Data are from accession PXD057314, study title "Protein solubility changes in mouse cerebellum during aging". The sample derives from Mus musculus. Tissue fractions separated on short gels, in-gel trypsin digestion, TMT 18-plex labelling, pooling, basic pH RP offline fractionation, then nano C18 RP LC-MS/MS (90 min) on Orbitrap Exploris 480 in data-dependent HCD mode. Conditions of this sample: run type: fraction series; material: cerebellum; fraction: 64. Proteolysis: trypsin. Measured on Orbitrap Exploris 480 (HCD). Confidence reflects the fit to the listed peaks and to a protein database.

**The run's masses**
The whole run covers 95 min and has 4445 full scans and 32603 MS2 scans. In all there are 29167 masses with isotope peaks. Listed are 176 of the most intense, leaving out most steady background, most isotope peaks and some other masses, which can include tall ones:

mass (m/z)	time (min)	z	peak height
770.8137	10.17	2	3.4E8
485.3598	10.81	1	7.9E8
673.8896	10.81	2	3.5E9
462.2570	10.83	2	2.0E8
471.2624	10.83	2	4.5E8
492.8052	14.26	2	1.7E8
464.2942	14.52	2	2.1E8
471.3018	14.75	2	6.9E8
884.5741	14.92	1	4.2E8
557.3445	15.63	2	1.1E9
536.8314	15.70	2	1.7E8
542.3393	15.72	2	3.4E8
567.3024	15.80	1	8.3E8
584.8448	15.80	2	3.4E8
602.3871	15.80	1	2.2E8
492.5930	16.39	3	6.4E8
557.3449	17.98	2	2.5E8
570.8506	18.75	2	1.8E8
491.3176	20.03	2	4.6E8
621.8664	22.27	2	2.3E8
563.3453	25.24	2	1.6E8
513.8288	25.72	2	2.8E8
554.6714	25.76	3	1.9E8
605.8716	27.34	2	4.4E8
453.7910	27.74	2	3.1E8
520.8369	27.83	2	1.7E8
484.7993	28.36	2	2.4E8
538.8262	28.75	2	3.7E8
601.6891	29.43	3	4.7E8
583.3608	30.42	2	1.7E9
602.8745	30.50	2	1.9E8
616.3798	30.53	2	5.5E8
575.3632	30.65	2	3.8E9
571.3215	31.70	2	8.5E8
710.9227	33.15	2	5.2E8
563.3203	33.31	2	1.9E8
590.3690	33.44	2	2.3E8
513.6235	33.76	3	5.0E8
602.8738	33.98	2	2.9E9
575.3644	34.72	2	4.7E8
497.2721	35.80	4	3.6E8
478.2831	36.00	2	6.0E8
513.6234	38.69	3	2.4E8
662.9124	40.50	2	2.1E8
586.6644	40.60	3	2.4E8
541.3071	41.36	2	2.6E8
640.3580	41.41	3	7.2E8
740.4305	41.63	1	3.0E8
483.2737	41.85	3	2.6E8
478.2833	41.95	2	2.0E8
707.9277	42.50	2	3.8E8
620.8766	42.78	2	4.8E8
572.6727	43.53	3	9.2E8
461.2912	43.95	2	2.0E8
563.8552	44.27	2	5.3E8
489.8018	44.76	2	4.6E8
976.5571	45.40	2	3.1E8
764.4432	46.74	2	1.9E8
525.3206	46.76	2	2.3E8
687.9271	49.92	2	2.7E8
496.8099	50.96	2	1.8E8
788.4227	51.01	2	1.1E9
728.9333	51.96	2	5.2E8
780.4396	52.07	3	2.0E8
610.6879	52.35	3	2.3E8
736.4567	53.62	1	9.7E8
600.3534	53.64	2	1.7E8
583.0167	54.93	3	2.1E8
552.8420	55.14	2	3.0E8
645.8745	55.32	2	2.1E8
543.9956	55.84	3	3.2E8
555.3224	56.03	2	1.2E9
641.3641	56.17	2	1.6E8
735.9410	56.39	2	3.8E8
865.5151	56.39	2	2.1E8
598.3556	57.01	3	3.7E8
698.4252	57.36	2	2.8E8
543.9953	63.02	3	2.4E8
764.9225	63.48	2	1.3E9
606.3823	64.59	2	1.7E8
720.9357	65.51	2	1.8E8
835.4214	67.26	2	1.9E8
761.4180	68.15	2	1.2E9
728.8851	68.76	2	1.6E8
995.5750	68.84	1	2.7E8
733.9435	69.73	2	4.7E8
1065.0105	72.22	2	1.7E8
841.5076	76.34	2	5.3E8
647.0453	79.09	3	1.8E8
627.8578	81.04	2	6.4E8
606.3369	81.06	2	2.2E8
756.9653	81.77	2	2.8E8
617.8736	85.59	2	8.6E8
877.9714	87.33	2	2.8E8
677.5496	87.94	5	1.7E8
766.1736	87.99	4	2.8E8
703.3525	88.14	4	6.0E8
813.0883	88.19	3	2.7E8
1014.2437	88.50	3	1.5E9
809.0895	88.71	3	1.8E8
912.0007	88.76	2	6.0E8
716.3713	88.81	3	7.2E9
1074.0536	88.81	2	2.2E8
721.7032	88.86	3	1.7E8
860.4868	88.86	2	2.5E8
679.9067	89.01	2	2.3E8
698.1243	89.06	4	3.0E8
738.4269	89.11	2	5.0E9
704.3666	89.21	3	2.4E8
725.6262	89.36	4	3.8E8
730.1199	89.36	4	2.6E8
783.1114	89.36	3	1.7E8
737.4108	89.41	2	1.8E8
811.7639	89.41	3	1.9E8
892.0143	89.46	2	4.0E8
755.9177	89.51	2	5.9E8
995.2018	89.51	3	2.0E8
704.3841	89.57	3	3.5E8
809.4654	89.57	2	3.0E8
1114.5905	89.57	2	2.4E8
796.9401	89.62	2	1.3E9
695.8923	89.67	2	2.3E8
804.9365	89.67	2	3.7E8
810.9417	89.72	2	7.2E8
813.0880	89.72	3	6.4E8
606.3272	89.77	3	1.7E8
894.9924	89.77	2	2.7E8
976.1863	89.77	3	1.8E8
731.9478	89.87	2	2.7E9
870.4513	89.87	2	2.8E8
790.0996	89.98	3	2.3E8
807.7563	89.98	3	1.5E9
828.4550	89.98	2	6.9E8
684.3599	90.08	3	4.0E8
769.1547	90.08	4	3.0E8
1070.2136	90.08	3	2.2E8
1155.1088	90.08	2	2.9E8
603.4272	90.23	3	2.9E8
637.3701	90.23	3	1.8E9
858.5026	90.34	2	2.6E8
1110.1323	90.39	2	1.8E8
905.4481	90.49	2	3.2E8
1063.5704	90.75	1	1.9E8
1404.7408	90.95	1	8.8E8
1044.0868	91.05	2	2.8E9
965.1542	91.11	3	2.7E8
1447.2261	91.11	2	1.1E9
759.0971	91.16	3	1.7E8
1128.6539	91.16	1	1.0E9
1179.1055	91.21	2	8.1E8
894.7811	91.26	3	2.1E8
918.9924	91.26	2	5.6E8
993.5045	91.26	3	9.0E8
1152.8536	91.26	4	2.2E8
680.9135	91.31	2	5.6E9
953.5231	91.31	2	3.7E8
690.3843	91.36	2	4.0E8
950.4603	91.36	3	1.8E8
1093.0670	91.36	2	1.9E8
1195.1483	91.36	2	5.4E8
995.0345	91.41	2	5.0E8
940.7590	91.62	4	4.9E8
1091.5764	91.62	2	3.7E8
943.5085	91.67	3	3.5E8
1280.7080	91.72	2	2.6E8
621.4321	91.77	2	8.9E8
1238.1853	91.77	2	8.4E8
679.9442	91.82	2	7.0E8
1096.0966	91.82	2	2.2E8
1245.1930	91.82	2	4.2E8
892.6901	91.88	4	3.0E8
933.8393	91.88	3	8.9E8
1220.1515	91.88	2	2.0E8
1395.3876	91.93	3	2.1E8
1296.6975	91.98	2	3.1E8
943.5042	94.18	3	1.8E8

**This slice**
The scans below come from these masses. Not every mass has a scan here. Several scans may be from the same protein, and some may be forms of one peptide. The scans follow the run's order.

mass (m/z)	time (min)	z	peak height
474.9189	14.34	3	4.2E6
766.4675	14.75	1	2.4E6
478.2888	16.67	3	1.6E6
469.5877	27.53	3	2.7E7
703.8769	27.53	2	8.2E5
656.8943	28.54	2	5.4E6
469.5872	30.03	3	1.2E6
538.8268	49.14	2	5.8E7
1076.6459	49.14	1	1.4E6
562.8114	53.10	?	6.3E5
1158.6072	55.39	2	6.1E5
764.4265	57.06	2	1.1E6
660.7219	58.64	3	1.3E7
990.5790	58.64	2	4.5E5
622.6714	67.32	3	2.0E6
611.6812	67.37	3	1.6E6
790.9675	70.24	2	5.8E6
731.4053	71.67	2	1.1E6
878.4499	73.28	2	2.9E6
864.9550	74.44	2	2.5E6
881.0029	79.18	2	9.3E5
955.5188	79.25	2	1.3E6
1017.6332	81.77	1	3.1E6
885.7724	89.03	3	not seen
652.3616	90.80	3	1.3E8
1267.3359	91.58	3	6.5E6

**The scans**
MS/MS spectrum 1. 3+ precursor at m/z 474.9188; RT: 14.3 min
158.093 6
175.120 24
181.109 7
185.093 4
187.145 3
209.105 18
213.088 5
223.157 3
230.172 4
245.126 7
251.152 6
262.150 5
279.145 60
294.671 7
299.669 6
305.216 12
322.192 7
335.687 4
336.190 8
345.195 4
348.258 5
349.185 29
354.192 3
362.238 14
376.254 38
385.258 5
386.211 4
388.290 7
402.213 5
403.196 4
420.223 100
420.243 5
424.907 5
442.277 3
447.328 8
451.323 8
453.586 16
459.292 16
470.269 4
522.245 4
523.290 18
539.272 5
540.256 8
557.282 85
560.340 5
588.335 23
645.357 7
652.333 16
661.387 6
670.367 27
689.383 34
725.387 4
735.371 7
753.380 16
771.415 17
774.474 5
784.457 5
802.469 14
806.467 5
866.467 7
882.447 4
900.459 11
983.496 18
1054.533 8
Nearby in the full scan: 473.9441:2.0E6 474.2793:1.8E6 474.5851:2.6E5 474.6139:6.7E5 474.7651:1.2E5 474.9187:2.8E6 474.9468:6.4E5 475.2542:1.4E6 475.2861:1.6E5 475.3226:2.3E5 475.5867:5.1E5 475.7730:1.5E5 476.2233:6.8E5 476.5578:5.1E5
Candidate: (tmtpro)-AM(ox)ETLHASSR
Certainty: 99%
Peak assignments: 158.093 y1-NH3+ | 175.120 y1+ | 181.109 HA-CO internal | 209.105 HA internal | 223.157 LH-CO internal | 245.126 y2-NH3+ | 251.152 LH internal | 262.150 y2+ | 279.145 y5++ | 305.216 whole tag | 322.192 LHA internal | 335.687 y6++ | 348.258 a1+ | 349.185 y3+ | 376.254 b1+ | 386.211 y7++ | 402.213 y4-H2O+ | 403.196 y4-NH3+ | 420.223 y4+ | 453.586 parent-CH4SO+++ | 459.292 b2-CH4SO+ | 523.290 b2+ | 539.272 y5-H2O+ | 540.256 y5-NH3+ | 557.282 y5+ | 588.335 b3-CH4SO+ | 652.333 b3+ | 670.367 y6+ | 689.383 b4-CH4SO+ | 725.387 a4+ | 735.371 b4-H2O+ | 753.380 b4+ | 771.415 y7+ | 802.469 b5-CH4SO+ | 866.467 b5+ | 882.447 y8-H2O+ | 900.459 y8+ | 983.496 y9-CH4SO+

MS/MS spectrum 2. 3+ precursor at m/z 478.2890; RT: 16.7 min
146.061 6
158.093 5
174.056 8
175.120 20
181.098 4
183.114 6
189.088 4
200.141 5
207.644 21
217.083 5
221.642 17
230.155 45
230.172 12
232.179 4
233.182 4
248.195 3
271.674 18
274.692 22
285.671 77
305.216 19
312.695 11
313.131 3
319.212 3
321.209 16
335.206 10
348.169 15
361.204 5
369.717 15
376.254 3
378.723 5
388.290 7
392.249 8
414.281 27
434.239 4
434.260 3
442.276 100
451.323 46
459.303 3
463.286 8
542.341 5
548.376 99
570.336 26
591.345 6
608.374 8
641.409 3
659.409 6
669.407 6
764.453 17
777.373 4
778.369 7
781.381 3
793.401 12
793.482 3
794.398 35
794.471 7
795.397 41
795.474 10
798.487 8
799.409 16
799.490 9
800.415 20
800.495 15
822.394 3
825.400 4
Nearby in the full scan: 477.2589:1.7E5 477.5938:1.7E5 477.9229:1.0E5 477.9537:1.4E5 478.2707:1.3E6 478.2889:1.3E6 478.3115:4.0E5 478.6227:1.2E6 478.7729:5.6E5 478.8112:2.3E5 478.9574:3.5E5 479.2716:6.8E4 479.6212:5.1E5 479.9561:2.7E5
Candidate: (tmtpro)-HQVSEPK(tmtpro)
Certainty: 98%
Peak assignments: 189.088 SE-CO internal | 217.083 SE internal | 221.642 b1++ | 274.692 y2++ | 285.671 b2++ | 305.216 whole tag | 335.206 b3++ | 369.717 b4-H2O++ | 378.723 b4++ | 414.281 a1+ | 434.239 b5-H2O++ | 442.276 b1+ | 451.323 y1+ | 542.341 a2+ | 548.376 y2+ | 570.336 b2+ | 641.409 a3+ | 659.409 y3-H2O+ | 669.407 b3+ | 764.453 y4+

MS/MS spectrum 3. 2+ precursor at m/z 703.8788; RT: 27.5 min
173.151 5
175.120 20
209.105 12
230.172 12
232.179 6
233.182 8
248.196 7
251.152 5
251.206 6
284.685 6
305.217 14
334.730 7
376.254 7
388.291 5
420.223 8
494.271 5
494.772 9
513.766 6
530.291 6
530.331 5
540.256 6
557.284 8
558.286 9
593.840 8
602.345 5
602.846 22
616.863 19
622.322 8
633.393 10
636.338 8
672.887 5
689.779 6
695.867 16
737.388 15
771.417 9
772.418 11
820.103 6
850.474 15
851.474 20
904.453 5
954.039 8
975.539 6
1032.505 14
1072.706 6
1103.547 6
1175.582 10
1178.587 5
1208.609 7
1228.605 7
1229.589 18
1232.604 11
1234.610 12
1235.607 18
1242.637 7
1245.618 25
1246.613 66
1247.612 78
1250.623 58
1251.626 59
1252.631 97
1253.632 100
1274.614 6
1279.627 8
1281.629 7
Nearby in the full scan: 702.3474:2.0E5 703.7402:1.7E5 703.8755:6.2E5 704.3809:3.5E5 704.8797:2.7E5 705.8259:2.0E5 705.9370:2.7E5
Relative to scan 1, this peptide measures about 15.99 Da lighter. The peaks in common include that scan's b1+, y1+, y4+, y5+ and y7+. Moved by the same mass: that scan's b3+ to 636.338, b4+ to 737.388, b5+ to 850.474.
Candidate: (tmtpro)-AMETLHASSR
Certainty: 90%
Peak assignments: 175.120 y1+ | 305.217 whole tag | 376.254 b1+ | 420.223 y4+ | 494.271 b6++ | 540.256 y5-NH3+ | 557.284 y5+ | 636.338 b3+ | 737.388 b4+ | 771.417 y7+ | 850.474 b5+

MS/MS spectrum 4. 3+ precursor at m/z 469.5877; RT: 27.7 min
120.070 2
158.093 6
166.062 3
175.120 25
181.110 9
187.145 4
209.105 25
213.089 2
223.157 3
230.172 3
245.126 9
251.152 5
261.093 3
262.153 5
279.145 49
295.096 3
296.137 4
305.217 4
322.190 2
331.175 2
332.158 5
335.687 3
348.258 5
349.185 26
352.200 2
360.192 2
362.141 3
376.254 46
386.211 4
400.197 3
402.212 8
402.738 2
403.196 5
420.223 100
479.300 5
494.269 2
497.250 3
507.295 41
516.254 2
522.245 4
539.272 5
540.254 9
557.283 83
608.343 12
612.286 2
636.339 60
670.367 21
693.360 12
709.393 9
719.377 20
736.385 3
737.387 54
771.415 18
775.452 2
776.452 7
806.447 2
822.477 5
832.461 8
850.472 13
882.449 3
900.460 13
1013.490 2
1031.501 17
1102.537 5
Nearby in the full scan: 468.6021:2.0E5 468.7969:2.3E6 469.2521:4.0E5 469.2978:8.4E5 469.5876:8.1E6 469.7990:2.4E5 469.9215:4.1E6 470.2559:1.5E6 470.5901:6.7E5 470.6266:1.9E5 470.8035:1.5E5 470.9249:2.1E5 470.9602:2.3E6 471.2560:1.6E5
The same neutral mass as scan 3, in a different charge state and at about the same time. The peaks in common include scan 3's b3+, b4+, b5+, b6++, y1+, y4+, y5+ and y7+.
Candidate: (tmtpro)-AMETLHASSR
Certainty: 99%
Peak assignments: 158.093 y1-NH3+ | 175.120 y1+ | 181.110 HA-CO internal | 209.105 HA internal | 223.157 LH-CO internal | 245.126 y2-NH3+ | 251.152 LH internal | 261.093 ME internal | 262.153 y2+ | 279.145 y5++ | 296.137 HAS internal | 305.217 whole tag | 322.190 LHA internal | 331.175 y3-H2O+ | 332.158 y3-NH3+ | 335.687 y6++ | 348.258 a1+ | 349.185 y3+ | 352.200 TLH internal | 362.141 MET internal | 376.254 b1+ | 386.211 y7++ | 402.212 y4-H2O+ | 403.196 y4-NH3+ | 420.223 y4+ | 479.300 a2+ | 494.269 b6++ | 507.295 b2+ | 516.254 y9++ | 539.272 y5-H2O+ | 540.254 y5-NH3+ | 557.283 y5+ | 608.343 a3+ | 636.339 b3+ | 670.367 y6+ | 709.393 a4+ | 719.377 b4-H2O+ | 737.387 b4+ | 771.415 y7+ | 822.477 a5+ | 832.461 b5-H2O+ | 850.472 b5+ | 882.449 y8-H2O+ | 900.460 y8+ | 1013.490 y9-H2O+ | 1031.501 y9+

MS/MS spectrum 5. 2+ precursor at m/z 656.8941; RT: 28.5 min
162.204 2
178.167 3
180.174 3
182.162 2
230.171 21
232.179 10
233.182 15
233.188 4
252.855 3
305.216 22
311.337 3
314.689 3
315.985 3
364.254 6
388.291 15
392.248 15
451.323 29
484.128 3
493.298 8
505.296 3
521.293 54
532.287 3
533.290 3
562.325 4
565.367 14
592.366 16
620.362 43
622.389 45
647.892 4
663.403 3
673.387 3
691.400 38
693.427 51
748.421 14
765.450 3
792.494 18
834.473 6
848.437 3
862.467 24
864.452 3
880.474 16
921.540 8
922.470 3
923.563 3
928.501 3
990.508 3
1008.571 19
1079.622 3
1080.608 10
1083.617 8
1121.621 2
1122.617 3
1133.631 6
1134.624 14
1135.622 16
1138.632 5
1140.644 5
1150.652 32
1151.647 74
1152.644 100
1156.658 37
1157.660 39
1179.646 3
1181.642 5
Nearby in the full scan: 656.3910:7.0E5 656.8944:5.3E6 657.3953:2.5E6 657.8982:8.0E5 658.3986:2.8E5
Candidate: (tmtpro)-SEVAGNK(tmtpro)
Certainty: 99%
Peak assignments: 305.216 whole tag | 364.254 a1+ | 392.248 b1+ | 451.323 y1+ | 493.298 a2+ | 521.293 b2+ | 565.367 y2+ | 592.366 a3+ | 620.362 b3+ | 622.389 y3+ | 647.892 parent-H2O++ | 663.403 a4+ | 673.387 b4-H2O+ | 691.400 b4+ | 693.427 y4+ | 748.421 b5+ | 792.494 y5+ | 834.473 a6+ | 862.467 b6+ | 921.540 y6+

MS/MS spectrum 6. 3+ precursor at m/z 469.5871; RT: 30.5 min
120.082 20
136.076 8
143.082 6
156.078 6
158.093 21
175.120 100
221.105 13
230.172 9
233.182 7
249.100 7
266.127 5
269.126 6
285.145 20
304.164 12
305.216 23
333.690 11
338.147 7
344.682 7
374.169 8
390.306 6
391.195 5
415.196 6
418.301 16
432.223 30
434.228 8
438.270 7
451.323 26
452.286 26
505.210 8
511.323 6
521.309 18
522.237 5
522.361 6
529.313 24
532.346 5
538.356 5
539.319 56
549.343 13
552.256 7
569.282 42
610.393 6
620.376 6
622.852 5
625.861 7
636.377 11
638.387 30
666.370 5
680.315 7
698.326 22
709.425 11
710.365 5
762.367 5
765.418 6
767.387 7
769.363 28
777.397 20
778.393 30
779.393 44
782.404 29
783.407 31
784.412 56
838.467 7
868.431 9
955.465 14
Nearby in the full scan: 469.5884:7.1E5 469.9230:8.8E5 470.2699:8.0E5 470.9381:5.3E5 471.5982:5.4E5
Candidate: (tmtpro)-FSVAEHQER
Certainty: 99%
Peak assignments: 120.082 F immonium | 158.093 y1-NH3+ | 175.120 y1+ | 266.127 HQ internal | 285.145 y4++ | 304.164 y2+ | 305.216 whole tag | 338.147 AEH internal | 415.196 y3-NH3+ | 432.223 y3+ | 452.286 b1+ | 511.323 a2+ | 521.309 b2-H2O+ | 539.319 b2+ | 552.256 y4-NH3+ | 569.282 y4+ | 610.393 a3+ | 620.376 b3-H2O+ | 638.387 b3+ | 680.315 y5-H2O+ | 698.326 y5+ | 709.425 b4+ | 769.363 y6+ | 838.467 b5+ | 868.431 y7+ | 955.465 y8+

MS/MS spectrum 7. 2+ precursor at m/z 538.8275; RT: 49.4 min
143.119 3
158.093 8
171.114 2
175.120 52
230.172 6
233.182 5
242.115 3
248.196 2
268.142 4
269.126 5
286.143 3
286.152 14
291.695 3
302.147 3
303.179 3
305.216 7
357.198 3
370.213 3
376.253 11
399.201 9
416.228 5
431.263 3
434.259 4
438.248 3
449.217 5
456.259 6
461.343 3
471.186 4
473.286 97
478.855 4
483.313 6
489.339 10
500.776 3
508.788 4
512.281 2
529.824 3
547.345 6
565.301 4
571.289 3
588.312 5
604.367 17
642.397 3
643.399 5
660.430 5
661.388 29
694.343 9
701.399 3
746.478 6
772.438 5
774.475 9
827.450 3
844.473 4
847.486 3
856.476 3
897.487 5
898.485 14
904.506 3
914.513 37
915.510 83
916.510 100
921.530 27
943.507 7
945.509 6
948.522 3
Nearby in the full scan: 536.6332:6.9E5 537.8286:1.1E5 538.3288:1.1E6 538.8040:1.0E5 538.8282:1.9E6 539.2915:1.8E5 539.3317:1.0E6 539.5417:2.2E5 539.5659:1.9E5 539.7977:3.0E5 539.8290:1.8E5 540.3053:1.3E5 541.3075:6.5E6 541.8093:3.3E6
Candidate: (tmtpro)-ALDGLQR
Certainty: 98%
Peak assignments: 158.093 y1-NH3+ | 175.120 y1+ | 286.143 LDG internal | 286.152 y2-NH3+ | 303.179 y2+ | 305.216 whole tag | 376.253 b1+ | 456.259 y4-NH3+ | 461.343 a2+ | 473.286 y4+ | 489.339 b2+ | 529.824 parent-H2O++ | 571.289 y5-NH3+ | 588.312 y5+ | 604.367 b3+ | 661.388 b4+ | 701.399 y6+ | 746.478 a5+ | 774.475 b5+

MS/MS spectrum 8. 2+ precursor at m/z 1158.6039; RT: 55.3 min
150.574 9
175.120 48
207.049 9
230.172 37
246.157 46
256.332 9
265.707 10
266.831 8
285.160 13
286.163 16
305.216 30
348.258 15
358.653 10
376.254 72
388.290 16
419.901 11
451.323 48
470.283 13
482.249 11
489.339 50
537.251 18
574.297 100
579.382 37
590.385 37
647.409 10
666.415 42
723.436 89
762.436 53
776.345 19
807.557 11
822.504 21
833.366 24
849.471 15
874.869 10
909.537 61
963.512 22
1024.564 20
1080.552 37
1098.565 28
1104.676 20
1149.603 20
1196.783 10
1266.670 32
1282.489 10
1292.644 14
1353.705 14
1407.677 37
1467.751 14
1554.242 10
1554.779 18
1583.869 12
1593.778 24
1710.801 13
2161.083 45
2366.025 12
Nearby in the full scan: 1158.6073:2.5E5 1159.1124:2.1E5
Candidate: (tmtpro)-ALTGDSNSGGQDSVGSQK(tmtpro)
Certainty: 99%
Peak assignments: 305.216 whole tag | 348.258 a1+ | 376.254 b1+ | 451.323 y1+ | 489.339 b2+ | 579.382 y2+ | 590.385 b3+ | 647.409 b4+ | 666.415 y3+ | 723.436 y4+ | 762.436 b5+ | 822.504 y5+ | 849.471 b6+ | 909.537 y6+ | 963.512 b7+ | 1024.564 y7+ | 1149.603 parent-H2O++ | 1266.670 y10+ | 1292.644 b11+ | 1353.705 y11+ | 1407.677 b12+ | 1467.751 y12+ | 1554.779 y13+ | 1593.778 b14+

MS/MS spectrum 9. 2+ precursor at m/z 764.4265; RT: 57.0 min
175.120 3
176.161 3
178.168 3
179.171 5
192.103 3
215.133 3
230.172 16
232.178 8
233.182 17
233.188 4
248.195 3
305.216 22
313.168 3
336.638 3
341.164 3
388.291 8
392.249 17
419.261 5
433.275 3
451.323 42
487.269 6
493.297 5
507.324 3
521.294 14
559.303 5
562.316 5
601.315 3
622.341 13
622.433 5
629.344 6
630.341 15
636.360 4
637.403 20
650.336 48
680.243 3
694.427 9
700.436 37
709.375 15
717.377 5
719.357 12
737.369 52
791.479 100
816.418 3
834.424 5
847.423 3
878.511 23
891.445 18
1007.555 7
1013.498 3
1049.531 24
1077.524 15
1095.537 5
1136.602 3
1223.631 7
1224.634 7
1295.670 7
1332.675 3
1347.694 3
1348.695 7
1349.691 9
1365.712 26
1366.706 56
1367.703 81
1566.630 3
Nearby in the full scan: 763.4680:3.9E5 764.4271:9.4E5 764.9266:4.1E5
Candidate: (tmtpro)-SEESPGWK(tmtpro)
Certainty: 99%
Peak assignments: 305.216 whole tag | 341.164 PGW internal | 392.249 b1+ | 451.323 y1+ | 493.297 a2+ | 521.294 b2+ | 622.341 a3+ | 637.403 y2+ | 650.336 b3+ | 694.427 y3+ | 709.375 a4+ | 719.357 b4-H2O+ | 737.369 b4+ | 791.479 y4+ | 816.418 b5-H2O+ | 834.424 b5+ | 878.511 y5+ | 891.445 b6+ | 1007.555 y6+ | 1049.531 a7+ | 1077.524 b7+ | 1136.602 y7+

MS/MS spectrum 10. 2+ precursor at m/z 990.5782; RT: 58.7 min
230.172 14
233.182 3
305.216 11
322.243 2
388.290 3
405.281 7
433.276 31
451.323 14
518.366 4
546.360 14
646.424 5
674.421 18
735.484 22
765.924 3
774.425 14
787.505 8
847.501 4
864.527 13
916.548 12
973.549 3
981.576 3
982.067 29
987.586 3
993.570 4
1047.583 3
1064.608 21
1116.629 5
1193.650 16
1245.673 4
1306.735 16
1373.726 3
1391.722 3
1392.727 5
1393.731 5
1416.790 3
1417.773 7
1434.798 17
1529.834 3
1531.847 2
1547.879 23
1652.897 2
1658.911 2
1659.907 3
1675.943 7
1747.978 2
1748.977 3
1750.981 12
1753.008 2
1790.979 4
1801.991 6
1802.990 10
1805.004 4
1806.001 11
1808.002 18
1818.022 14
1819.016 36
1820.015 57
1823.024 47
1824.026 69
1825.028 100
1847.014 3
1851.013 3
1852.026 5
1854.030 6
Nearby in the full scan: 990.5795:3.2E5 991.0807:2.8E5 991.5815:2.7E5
Candidate: (tmtpro)-QLQLEAEEQRK(tmtpro)
Certainty: 99%
Peak assignments: 305.216 whole tag | 405.281 a1+ | 433.276 b1+ | 451.323 y1+ | 518.366 a2+ | 546.360 b2+ | 646.424 a3+ | 674.421 b3+ | 735.484 y3+ | 765.924 y10-NH3++ | 787.505 b4+ | 847.501 y4-NH3+ | 864.527 y4+ | 916.548 b5+ | 981.576 parent-H2O++ | 982.067 parent-NH3++ | 987.586 b6+ | 993.570 y5+ | 1047.583 y6-NH3+ | 1064.608 y6+ | 1116.629 b7+ | 1193.650 y7+ | 1245.673 b8+ | 1306.735 y8+ | 1373.726 b9+ | 1416.790 y9-H2O+ | 1417.773 y9-NH3+ | 1434.798 y9+ | 1529.834 b10+ | 1547.879 y10+

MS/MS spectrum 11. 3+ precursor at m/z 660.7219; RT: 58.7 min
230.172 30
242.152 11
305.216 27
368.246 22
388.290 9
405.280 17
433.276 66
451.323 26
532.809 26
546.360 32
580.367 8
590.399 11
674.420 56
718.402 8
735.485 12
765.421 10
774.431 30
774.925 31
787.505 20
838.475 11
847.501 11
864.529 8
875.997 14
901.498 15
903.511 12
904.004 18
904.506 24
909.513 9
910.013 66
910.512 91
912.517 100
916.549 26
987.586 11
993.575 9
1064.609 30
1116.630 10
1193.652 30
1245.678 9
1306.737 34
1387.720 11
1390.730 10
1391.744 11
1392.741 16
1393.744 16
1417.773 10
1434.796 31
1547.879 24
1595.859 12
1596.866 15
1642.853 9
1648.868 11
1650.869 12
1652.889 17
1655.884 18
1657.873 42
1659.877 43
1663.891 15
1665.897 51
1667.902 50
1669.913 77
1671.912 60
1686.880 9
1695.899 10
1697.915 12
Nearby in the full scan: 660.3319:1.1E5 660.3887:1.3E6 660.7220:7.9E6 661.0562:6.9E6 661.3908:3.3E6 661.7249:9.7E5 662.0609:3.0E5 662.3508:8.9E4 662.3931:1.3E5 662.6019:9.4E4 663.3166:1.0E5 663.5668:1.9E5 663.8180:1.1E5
The same neutral mass as scan 10, in a different charge state and at about the same time. The peaks in common include that scan's y3+, y4+, y5+, y6+, y7+, y8+, y9+ and y10+.
Candidate: (tmtpro)-QLQLEAEEQRK(tmtpro)
Certainty: 99%
Peak assignments: 305.216 whole tag | 368.246 y3++ | 405.280 a1+ | 433.276 b1+ | 451.323 y1+ | 532.809 y6++ | 546.360 b2+ | 590.399 y2-NH3+ | 674.420 b3+ | 735.485 y3+ | 765.421 b10++ | 787.505 b4+ | 847.501 y4-NH3+ | 864.529 y4+ | 916.549 b5+ | 987.586 b6+ | 993.575 y5+ | 1064.609 y6+ | 1116.630 b7+ | 1193.652 y7+ | 1245.678 b8+ | 1306.737 y8+ | 1417.773 y9-NH3+ | 1434.796 y9+ | 1547.879 y10+

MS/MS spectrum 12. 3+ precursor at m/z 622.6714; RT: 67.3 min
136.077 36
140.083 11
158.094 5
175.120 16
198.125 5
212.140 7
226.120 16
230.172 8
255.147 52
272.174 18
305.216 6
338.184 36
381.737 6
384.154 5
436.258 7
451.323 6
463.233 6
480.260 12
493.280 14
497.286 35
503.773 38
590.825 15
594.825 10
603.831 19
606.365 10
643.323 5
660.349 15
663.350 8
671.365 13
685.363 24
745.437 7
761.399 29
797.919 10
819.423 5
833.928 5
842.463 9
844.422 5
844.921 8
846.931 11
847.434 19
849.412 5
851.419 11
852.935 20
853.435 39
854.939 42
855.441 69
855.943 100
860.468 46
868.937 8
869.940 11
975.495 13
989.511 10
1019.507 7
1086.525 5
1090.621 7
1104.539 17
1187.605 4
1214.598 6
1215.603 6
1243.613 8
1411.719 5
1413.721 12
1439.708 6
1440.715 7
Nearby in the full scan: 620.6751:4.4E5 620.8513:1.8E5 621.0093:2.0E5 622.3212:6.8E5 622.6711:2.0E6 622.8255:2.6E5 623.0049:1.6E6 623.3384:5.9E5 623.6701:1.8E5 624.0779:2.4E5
Candidate: (tmtpro)-MGIREDVTYPQPR
Certainty: 99%
Peak assignments: 136.077 Y immonium | 158.094 y1-NH3+ | 175.120 y1+ | 198.125 PQ-CO internal | 226.120 PQ internal | 255.147 y2-NH3+ | 272.174 y2+ | 305.216 whole tag | 381.737 b4++ | 436.258 b1+ | 480.260 y4-NH3+ | 493.280 b2+ | 497.286 y4+ | 503.773 b6++ | 594.825 b8-H2O++ | 603.831 b8++ | 606.365 b3+ | 643.323 y5-NH3+ | 660.349 y5+ | 685.363 b9++ | 745.437 b4-NH3+ | 761.399 y6+ | 797.919 b11++ | 842.463 y7-H2O+ | 860.468 y7+ | 975.495 y8+ | 989.511 b6-NH3+ | 1086.525 y9-H2O+ | 1104.539 y9+ | 1243.613 y10-NH3+ | 1413.721 y12-NH3+

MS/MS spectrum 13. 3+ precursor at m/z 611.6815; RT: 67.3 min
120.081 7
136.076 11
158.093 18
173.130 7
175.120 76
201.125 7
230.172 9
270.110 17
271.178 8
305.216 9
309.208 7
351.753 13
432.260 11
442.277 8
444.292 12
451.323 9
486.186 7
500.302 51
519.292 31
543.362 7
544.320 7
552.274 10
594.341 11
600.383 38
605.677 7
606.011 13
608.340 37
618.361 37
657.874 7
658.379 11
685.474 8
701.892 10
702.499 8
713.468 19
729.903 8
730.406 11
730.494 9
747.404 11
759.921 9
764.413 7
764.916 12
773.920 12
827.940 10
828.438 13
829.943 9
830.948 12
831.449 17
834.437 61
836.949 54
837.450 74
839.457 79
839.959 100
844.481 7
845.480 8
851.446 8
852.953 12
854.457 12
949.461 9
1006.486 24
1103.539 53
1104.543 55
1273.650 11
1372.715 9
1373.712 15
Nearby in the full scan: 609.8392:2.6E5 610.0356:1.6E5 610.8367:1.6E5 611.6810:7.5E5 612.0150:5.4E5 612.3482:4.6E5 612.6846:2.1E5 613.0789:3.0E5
Candidate: (tmtpro)-RVGLPGDSEVSGSLR
Certainty: 99%
Peak assignments: 158.093 y1-NH3+ | 173.130 SL-CO internal | 175.120 y1+ | 201.125 SL internal | 270.110 PGD internal | 271.178 y2-NH3+ | 305.216 whole tag | 309.208 b3++ | 432.260 y4+ | 486.186 PGDSE internal | 500.302 b7++ | 519.292 y5+ | 543.362 b2-NH3+ | 552.274 y11++ | 600.383 b3-NH3+ | 605.677 parent-H2O+++ | 606.011 parent-H2O+++ isotope | 608.340 b9++ | 618.361 y6+ | 657.874 b10++ | 658.379 b10++ isotope | 702.499 a4+ | 713.468 b4-NH3+ | 729.903 b12++ | 730.406 b12++ isotope | 730.494 b4+ | 747.404 y7+ | 764.413 b13-H2O++ | 764.916 b13-H2O++ isotope | 834.437 y8+ | 949.461 y9+ | 1006.486 y10+ | 1103.539 y11+ | 1104.543 y11+ isotope | 1273.650 y13+ | 1372.715 y14+ | 1373.712 y14+ isotope

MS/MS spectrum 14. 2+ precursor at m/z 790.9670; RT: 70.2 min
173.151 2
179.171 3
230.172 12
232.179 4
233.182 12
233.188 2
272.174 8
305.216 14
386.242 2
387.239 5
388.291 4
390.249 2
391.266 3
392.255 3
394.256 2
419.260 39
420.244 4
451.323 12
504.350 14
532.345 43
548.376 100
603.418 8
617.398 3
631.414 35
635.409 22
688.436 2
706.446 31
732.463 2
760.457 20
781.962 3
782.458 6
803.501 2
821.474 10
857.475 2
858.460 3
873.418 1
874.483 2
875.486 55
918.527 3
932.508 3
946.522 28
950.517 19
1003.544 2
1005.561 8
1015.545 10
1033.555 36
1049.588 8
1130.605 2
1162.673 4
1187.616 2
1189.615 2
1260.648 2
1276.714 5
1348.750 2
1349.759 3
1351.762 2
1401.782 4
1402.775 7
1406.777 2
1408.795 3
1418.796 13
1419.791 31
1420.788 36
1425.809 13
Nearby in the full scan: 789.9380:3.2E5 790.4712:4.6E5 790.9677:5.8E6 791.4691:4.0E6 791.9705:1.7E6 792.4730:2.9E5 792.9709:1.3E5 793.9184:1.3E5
Candidate: (tmtpro)-NLVEDASPK(tmtpro)
Certainty: 99%
Peak assignments: 305.216 whole tag | 391.266 a1+ | 419.260 b1+ | 451.323 y1+ | 504.350 a2+ | 532.345 b2+ | 548.376 y2+ | 603.418 a3+ | 617.398 y3-H2O+ | 631.414 b3+ | 635.409 y3+ | 688.436 y4-H2O+ | 706.446 y4+ | 732.463 a4+ | 760.457 b4+ | 781.962 parent-H2O++ | 782.458 parent-NH3++ | 821.474 y5+ | 857.475 b5-H2O+ | 858.460 b5-NH3+ | 875.486 b5+ | 918.527 a6+ | 932.508 y6-H2O+ | 946.522 b6+ | 950.517 y6+ | 1005.561 a7+ | 1015.545 b7-H2O+ | 1033.555 b7+ | 1049.588 y7+ | 1130.605 b8+ | 1162.673 y8+

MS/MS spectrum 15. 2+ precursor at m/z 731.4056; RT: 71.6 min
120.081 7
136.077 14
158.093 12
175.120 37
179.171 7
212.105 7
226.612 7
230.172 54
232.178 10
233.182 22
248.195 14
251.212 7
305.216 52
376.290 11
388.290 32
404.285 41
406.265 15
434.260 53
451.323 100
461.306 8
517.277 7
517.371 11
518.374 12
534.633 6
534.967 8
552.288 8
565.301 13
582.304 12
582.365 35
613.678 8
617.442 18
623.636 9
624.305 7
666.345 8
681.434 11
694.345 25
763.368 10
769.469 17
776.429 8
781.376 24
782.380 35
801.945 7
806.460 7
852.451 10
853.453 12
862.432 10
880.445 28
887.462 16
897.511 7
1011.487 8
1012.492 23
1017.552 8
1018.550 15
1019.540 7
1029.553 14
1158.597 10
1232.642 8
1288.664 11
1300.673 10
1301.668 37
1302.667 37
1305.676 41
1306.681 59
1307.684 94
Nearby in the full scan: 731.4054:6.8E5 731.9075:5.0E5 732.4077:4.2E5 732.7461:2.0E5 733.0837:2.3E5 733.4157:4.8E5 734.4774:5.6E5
Candidate: (tmtpro)-EMESVMK(tmtpro)
Certainty: 99%
Peak assignments: 305.216 whole tag | 406.265 a1+ | 434.260 b1+ | 451.323 y1+ | 565.301 b2+ | 582.365 y2+ | 666.345 a3+ | 681.434 y3+ | 694.345 b3+ | 763.368 b4-H2O+ | 781.376 b4+ | 852.451 a5+ | 862.432 b5-H2O+ | 880.445 b5+ | 897.511 y5+ | 1011.487 b6+

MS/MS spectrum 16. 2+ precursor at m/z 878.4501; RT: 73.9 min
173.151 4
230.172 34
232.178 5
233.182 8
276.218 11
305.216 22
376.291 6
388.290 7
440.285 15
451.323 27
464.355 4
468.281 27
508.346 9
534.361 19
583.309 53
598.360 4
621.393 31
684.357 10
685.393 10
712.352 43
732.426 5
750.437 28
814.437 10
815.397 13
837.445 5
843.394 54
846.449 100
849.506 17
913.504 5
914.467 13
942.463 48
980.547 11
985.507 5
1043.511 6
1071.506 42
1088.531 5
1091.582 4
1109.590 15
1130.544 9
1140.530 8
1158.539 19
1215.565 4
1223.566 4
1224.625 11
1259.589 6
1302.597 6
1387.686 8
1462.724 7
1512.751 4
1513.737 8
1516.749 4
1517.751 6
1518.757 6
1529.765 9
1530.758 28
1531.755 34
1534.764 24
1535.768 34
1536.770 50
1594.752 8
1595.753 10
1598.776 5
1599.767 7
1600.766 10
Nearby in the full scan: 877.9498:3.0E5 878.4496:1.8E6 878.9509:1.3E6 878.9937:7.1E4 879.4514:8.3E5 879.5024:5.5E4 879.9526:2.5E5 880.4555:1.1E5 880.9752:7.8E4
Candidate: (tmtpro)-YDEMVESM(ox)K(tmtpro)
Certainty: 99%
Peak assignments: 305.216 whole tag | 440.285 a1+ | 451.323 y1+ | 468.281 b1+ | 534.361 y2-CH4SO+ | 583.309 b2+ | 598.360 y2+ | 621.393 y3-CH4SO+ | 684.357 a3+ | 685.393 y3+ | 712.352 b3+ | 750.437 y4-CH4SO+ | 814.437 y4+ | 815.397 a4+ | 843.394 b4+ | 846.449 parent-CH4SO++ | 849.506 y5-CH4SO+ | 913.504 y5+ | 914.467 a5+ | 942.463 b5+ | 980.547 y6-CH4SO+ | 1043.511 a6+ | 1071.506 b6+ | 1109.590 y7-CH4SO+ | 1130.544 a7+ | 1140.530 b7-H2O+ | 1158.539 b7+ | 1224.625 y8-CH4SO+

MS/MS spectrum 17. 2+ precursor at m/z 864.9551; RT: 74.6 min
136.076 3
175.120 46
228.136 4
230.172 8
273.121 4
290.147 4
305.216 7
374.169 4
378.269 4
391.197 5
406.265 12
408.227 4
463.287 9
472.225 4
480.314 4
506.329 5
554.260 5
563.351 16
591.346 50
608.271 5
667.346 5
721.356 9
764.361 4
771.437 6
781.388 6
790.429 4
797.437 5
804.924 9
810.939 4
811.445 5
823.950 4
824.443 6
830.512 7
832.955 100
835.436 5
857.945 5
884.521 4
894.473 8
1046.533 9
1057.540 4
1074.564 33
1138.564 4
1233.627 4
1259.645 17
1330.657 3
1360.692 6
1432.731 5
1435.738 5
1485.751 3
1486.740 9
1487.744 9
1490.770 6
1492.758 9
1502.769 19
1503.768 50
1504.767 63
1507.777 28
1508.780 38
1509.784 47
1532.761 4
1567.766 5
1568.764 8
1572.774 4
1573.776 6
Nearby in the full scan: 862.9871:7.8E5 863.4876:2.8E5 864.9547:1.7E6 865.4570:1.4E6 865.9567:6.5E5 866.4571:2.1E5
Candidate: (tmtpro)-TGQPM(ox)INLYTDR
Certainty: 99%
Peak assignments: 136.076 Y immonium | 175.120 y1+ | 273.121 y2-NH3+ | 290.147 y2+ | 305.216 whole tag | 374.169 y3-NH3+ | 378.269 a1+ | 391.197 y3+ | 406.265 b1+ | 463.287 b2+ | 472.225 PM(ox)IN internal | 554.260 y4+ | 563.351 a3+ | 591.346 b3+ | 667.346 y5+ | 764.361 y6-NH3+ | 771.437 b5-CH4SO+ | 781.388 y6+ | 832.955 parent-CH4SO++ | 835.436 b5+ | 884.521 b6-CH4SO+ | 894.473 y7+ | 1074.564 y9-CH4SO+ | 1138.564 y9+ | 1259.645 y11-CH4SO+

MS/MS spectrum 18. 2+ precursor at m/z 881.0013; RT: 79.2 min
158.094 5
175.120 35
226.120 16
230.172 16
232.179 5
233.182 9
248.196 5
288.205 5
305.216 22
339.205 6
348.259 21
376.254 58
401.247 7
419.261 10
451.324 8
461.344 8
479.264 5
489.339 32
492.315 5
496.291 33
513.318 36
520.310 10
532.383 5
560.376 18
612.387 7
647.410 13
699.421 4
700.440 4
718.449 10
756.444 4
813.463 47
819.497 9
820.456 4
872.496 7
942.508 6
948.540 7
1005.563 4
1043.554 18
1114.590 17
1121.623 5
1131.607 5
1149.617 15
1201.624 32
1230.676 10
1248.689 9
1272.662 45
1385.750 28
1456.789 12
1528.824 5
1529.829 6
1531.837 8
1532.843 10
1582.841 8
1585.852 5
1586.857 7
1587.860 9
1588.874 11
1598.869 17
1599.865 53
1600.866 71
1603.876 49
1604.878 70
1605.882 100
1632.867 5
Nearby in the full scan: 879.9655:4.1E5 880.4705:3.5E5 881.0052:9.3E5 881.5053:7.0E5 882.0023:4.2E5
Candidate: (tmtpro)-AIASATEGGSVPQIR
Certainty: 99%
Peak assignments: 158.094 y1-NH3+ | 175.120 y1+ | 226.120 PQ internal | 288.205 y2+ | 305.216 whole tag | 339.205 PQI internal | 348.259 a1+ | 376.254 b1+ | 461.344 a2+ | 489.339 b2+ | 496.291 y4-NH3+ | 513.318 y4+ | 532.383 a3+ | 560.376 b3+ | 612.387 y5+ | 647.410 b4+ | 699.421 y6+ | 700.440 b5-H2O+ | 718.449 b5+ | 756.444 y7+ | 813.463 y8+ | 819.497 b6+ | 872.496 parent-NH3++ | 942.508 y9+ | 948.540 b7+ | 1005.563 b8+ | 1043.554 y10+ | 1114.590 y11+ | 1121.623 a10+ | 1131.607 b10-H2O+ | 1149.617 b10+ | 1201.624 y12+ | 1230.676 b11-H2O+ | 1248.689 b11+ | 1272.662 y13+ | 1385.750 y14+

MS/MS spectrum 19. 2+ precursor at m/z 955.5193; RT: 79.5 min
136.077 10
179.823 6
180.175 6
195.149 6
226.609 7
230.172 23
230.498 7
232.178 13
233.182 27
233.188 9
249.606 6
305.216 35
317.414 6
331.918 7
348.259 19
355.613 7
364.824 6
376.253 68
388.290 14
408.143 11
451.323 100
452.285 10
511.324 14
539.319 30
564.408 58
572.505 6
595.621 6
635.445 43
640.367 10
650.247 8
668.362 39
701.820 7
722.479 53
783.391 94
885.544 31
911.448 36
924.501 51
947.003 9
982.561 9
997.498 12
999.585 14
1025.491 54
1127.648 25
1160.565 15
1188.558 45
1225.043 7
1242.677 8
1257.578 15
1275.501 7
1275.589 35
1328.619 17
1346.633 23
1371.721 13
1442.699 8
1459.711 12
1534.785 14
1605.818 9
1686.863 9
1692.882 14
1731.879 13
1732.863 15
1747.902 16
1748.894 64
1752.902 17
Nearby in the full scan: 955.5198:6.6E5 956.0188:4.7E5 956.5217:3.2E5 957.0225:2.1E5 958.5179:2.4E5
Candidate: (tmtpro)-AYEDQNYSALK(tmtpro)
Certainty: 99%
Peak assignments: 136.077 Y immonium | 305.216 whole tag | 348.259 a1+ | 376.253 b1+ | 408.143 YED internal | 451.323 y1+ | 511.324 a2+ | 539.319 b2+ | 564.408 y2+ | 635.445 y3+ | 640.367 a3+ | 668.362 b3+ | 722.479 y4+ | 783.391 b4+ | 885.544 y5+ | 911.448 b5+ | 947.003 parent-NH3++ | 982.561 y6-NH3+ | 997.498 a6+ | 999.585 y6+ | 1025.491 b6+ | 1127.648 y7+ | 1160.565 a7+ | 1188.558 b7+ | 1242.677 y8+ | 1257.578 b8-H2O+ | 1275.589 b8+ | 1328.619 b9-H2O+ | 1346.633 b9+ | 1371.721 y9+ | 1442.699 b10-NH3+ | 1459.711 b10+ | 1534.785 y10+

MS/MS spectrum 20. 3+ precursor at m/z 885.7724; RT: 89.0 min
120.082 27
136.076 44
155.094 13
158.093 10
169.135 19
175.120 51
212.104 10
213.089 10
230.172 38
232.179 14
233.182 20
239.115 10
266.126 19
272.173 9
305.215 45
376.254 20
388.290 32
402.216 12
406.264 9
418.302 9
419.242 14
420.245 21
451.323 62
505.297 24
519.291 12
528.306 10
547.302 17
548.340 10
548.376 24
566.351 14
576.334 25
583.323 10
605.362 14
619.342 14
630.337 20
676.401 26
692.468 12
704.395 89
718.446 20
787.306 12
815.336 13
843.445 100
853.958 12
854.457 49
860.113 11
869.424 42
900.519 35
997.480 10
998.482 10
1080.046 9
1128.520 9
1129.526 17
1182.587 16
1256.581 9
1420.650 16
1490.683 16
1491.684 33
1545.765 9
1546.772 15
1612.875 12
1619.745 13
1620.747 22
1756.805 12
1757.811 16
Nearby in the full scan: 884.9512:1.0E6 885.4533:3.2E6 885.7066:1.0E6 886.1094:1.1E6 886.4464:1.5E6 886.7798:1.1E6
Candidate: (tmtpro)-AEAQPVHQAYQMSSFEQPFR
Certainty: 99%
Peak assignments: 120.082 F immonium | 136.076 Y immonium | 158.093 y1-NH3+ | 175.120 y1+ | 305.215 whole tag | 376.254 b1+ | 402.216 y3-NH3+ | 419.242 y3+ | 505.297 b2+ | 519.291 b7++ | 547.302 y4+ | 548.340 a3+ | 576.334 b3+ | 583.323 b8++ | 676.401 a4+ | 704.395 b4+ | 900.519 b6+ | 997.480 y8+ | 998.482 y8+ isotope | 1128.520 y9+ | 1256.581 y10+ | 1490.683 y12+

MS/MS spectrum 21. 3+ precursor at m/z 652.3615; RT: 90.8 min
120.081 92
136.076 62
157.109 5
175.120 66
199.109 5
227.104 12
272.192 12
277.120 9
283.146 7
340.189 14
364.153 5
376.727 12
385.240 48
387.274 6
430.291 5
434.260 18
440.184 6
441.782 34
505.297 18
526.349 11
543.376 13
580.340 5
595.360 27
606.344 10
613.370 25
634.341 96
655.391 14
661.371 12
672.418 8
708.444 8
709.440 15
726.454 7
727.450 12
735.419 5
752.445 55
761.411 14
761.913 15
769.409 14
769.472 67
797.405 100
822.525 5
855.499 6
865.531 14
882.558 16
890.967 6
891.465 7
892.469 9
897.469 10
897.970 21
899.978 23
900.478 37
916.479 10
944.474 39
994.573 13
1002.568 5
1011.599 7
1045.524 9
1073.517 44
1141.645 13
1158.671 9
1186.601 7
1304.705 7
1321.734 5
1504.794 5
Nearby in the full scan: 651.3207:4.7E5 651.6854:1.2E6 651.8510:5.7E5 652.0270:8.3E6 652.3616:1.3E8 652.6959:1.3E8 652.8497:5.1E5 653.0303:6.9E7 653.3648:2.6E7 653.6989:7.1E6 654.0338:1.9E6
Candidate: (tmtpro)-EAEYFELPELVRR
Certainty: 99%
Peak assignments: 120.081 F immonium | 136.076 Y immonium | 157.109 y1-H2O+ | 175.120 y1+ | 199.109 PE-CO internal | 227.104 PE internal | 272.192 y4++ | 277.120 FE internal | 340.189 ELP internal | 364.153 AEY internal | 376.727 y6-NH3++ | 385.240 y6++ | 430.291 y3+ | 434.260 b1+ | 440.184 EYF internal | 441.782 y7++ | 505.297 b2+ | 526.349 y4-NH3+ | 543.376 y4+ | 595.360 PELVR internal | 606.344 a3+ | 634.341 b3+ | 655.391 y5-NH3+ | 661.371 y10++ | 672.418 y5+ | 752.445 y6-NH3+ | 761.411 y12++ | 761.913 y12++ isotope | 769.409 a4+ | 769.472 y6+ | 797.405 b4+ | 865.531 y7-NH3+ | 882.558 y7+ | 916.479 a5+ | 944.474 b5+ | 994.573 y8-NH3+ | 1011.599 y8+ | 1045.524 a6+ | 1073.517 b6+ | 1141.645 y9-NH3+ | 1158.671 y9+ | 1186.601 b7+ | 1304.705 y10-NH3+ | 1321.734 y10+ | 1504.794 y12-NH3+

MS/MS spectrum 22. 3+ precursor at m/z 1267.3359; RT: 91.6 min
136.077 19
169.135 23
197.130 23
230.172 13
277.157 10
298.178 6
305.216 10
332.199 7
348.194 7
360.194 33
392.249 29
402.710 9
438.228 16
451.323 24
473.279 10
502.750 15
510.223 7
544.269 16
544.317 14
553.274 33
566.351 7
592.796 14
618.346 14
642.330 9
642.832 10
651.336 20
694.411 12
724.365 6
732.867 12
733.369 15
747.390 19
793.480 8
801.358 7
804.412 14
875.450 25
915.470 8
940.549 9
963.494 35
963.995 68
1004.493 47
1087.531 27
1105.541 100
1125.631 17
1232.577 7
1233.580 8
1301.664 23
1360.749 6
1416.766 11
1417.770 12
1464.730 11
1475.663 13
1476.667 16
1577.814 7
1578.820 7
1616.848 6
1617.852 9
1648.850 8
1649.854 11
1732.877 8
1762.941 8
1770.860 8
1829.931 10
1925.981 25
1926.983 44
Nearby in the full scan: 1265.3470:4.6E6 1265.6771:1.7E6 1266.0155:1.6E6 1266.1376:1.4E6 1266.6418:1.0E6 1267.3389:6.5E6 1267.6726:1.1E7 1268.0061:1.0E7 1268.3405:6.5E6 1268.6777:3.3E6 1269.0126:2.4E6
Candidate: (tmtpro)-SPEEGAETPVYLALLPPDAEGPHGQFVQDK(tmtpro)
Certainty: 99%
Peak assignments: 136.077 Y immonium | 169.135 PV-CO internal | 197.130 PV internal | 277.157 YL internal | 298.178 TPV internal | 305.216 whole tag | 348.194 YLA internal | 360.194 PVY internal | 392.249 b1+ | 451.323 y1+ | 473.279 PVYL internal | 510.223 PPDAE internal | 544.317 PVYLA internal | 566.351 y2+ | 618.346 b3+ | 694.411 y3+ | 747.390 b4+ | 793.480 y4+ | 804.412 b5+ | 875.450 b6+ | 940.549 y5+ | 963.494 y15++ | 963.995 y15++ isotope | 1004.493 b7+ | 1087.531 b8-H2O+ | 1105.541 b8+ | 1125.631 y7+ | 1301.664 b10+ | 1416.766 y10+ | 1417.770 y10+ isotope | 1464.730 b11+ | 1577.814 b12+ | 1578.820 b12+ isotope | 1616.848 y12+ | 1617.852 y12+ isotope | 1648.850 b13+ | 1649.854 b13+ isotope | 1925.981 y15+ | 1926.983 y15+ isotope

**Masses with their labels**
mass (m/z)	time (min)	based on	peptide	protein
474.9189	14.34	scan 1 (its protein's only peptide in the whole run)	(tmtpro)-AM(ox)ETLHASSR	Gabbr2 (rests on one peptide)
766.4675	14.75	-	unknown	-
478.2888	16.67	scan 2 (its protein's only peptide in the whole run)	(tmtpro)-HQVSEPK(tmtpro)	Dnmt1 (rests on one peptide)
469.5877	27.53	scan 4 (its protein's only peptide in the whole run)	(tmtpro)-AMETLHASSR	Gabbr2 (rests on one peptide)
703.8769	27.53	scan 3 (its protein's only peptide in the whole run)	(tmtpro)-AMETLHASSR	Gabbr2 (rests on one peptide)
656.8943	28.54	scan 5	(tmtpro)-SEVAGNK(tmtpro)	Sphkap
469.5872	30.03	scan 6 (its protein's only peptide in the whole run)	(tmtpro)-FSVAEHQER	Taf1 (rests on one peptide)
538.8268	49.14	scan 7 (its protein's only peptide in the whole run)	(tmtpro)-ALDGLQR	Grid2ip (rests on one peptide)
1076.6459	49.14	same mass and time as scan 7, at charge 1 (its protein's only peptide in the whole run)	(tmtpro)-ALDGLQR	Grid2ip (rests on one peptide)
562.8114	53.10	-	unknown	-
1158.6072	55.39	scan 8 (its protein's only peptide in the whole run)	(tmtpro)-ALTGDSNSGGQDSVGSQK(tmtpro)	Fgd6 (rests on one peptide)
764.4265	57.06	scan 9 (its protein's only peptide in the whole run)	(tmtpro)-SEESPGWK(tmtpro)	Rrp15 (rests on one peptide)
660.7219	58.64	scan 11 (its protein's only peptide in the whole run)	(tmtpro)-QLQLEAEEQRK(tmtpro)	Lrrc47 (rests on one peptide)
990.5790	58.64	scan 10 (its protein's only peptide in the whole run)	(tmtpro)-QLQLEAEEQRK(tmtpro)	Lrrc47 (rests on one peptide)
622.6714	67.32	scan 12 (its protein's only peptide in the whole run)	(tmtpro)-MGIREDVTYPQPR	Alkbh3 (rests on one peptide)
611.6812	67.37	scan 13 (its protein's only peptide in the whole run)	(tmtpro)-RVGLPGDSEVSGSLR	Ccp110 (rests on one peptide)
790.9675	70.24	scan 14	(tmtpro)-NLVEDASPK(tmtpro)	Sphkap
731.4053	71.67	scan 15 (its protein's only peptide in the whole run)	(tmtpro)-EMESVMK(tmtpro)	Ubr3 (rests on one peptide)
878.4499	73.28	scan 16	(tmtpro)-YDEMVESM(ox)K(tmtpro)	Ywhae
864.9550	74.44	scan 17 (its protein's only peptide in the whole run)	(tmtpro)-TGQPM(ox)INLYTDR	Fus (rests on one peptide)
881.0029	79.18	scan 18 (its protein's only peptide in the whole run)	(tmtpro)-AIASATEGGSVPQIR	Aifm1 (rests on one peptide)
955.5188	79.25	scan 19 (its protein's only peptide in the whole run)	(tmtpro)-AYEDQNYSALK(tmtpro)	Capn5 (rests on one peptide)
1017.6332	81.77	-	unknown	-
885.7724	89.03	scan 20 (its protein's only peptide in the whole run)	(tmtpro)-AEAQPVHQAYQMSSFEQPFR	Znf148 (rests on one peptide)
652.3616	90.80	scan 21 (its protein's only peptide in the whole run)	(tmtpro)-EAEYFELPELVRR	Kctd12 (rests on one peptide)
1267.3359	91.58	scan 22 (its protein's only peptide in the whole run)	(tmtpro)-SPEEGAETPVYLALLPPDAEGPHGQFVQDK(tmtpro)	Cbr1 (rests on one peptide)

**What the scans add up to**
- Scans 5 and 14: 2 peptides of A-kinase anchor protein SPHKAP (Sphkap, Q6NSW3). These scans cover residues 308-314 and 768-776 of its 1687 residues.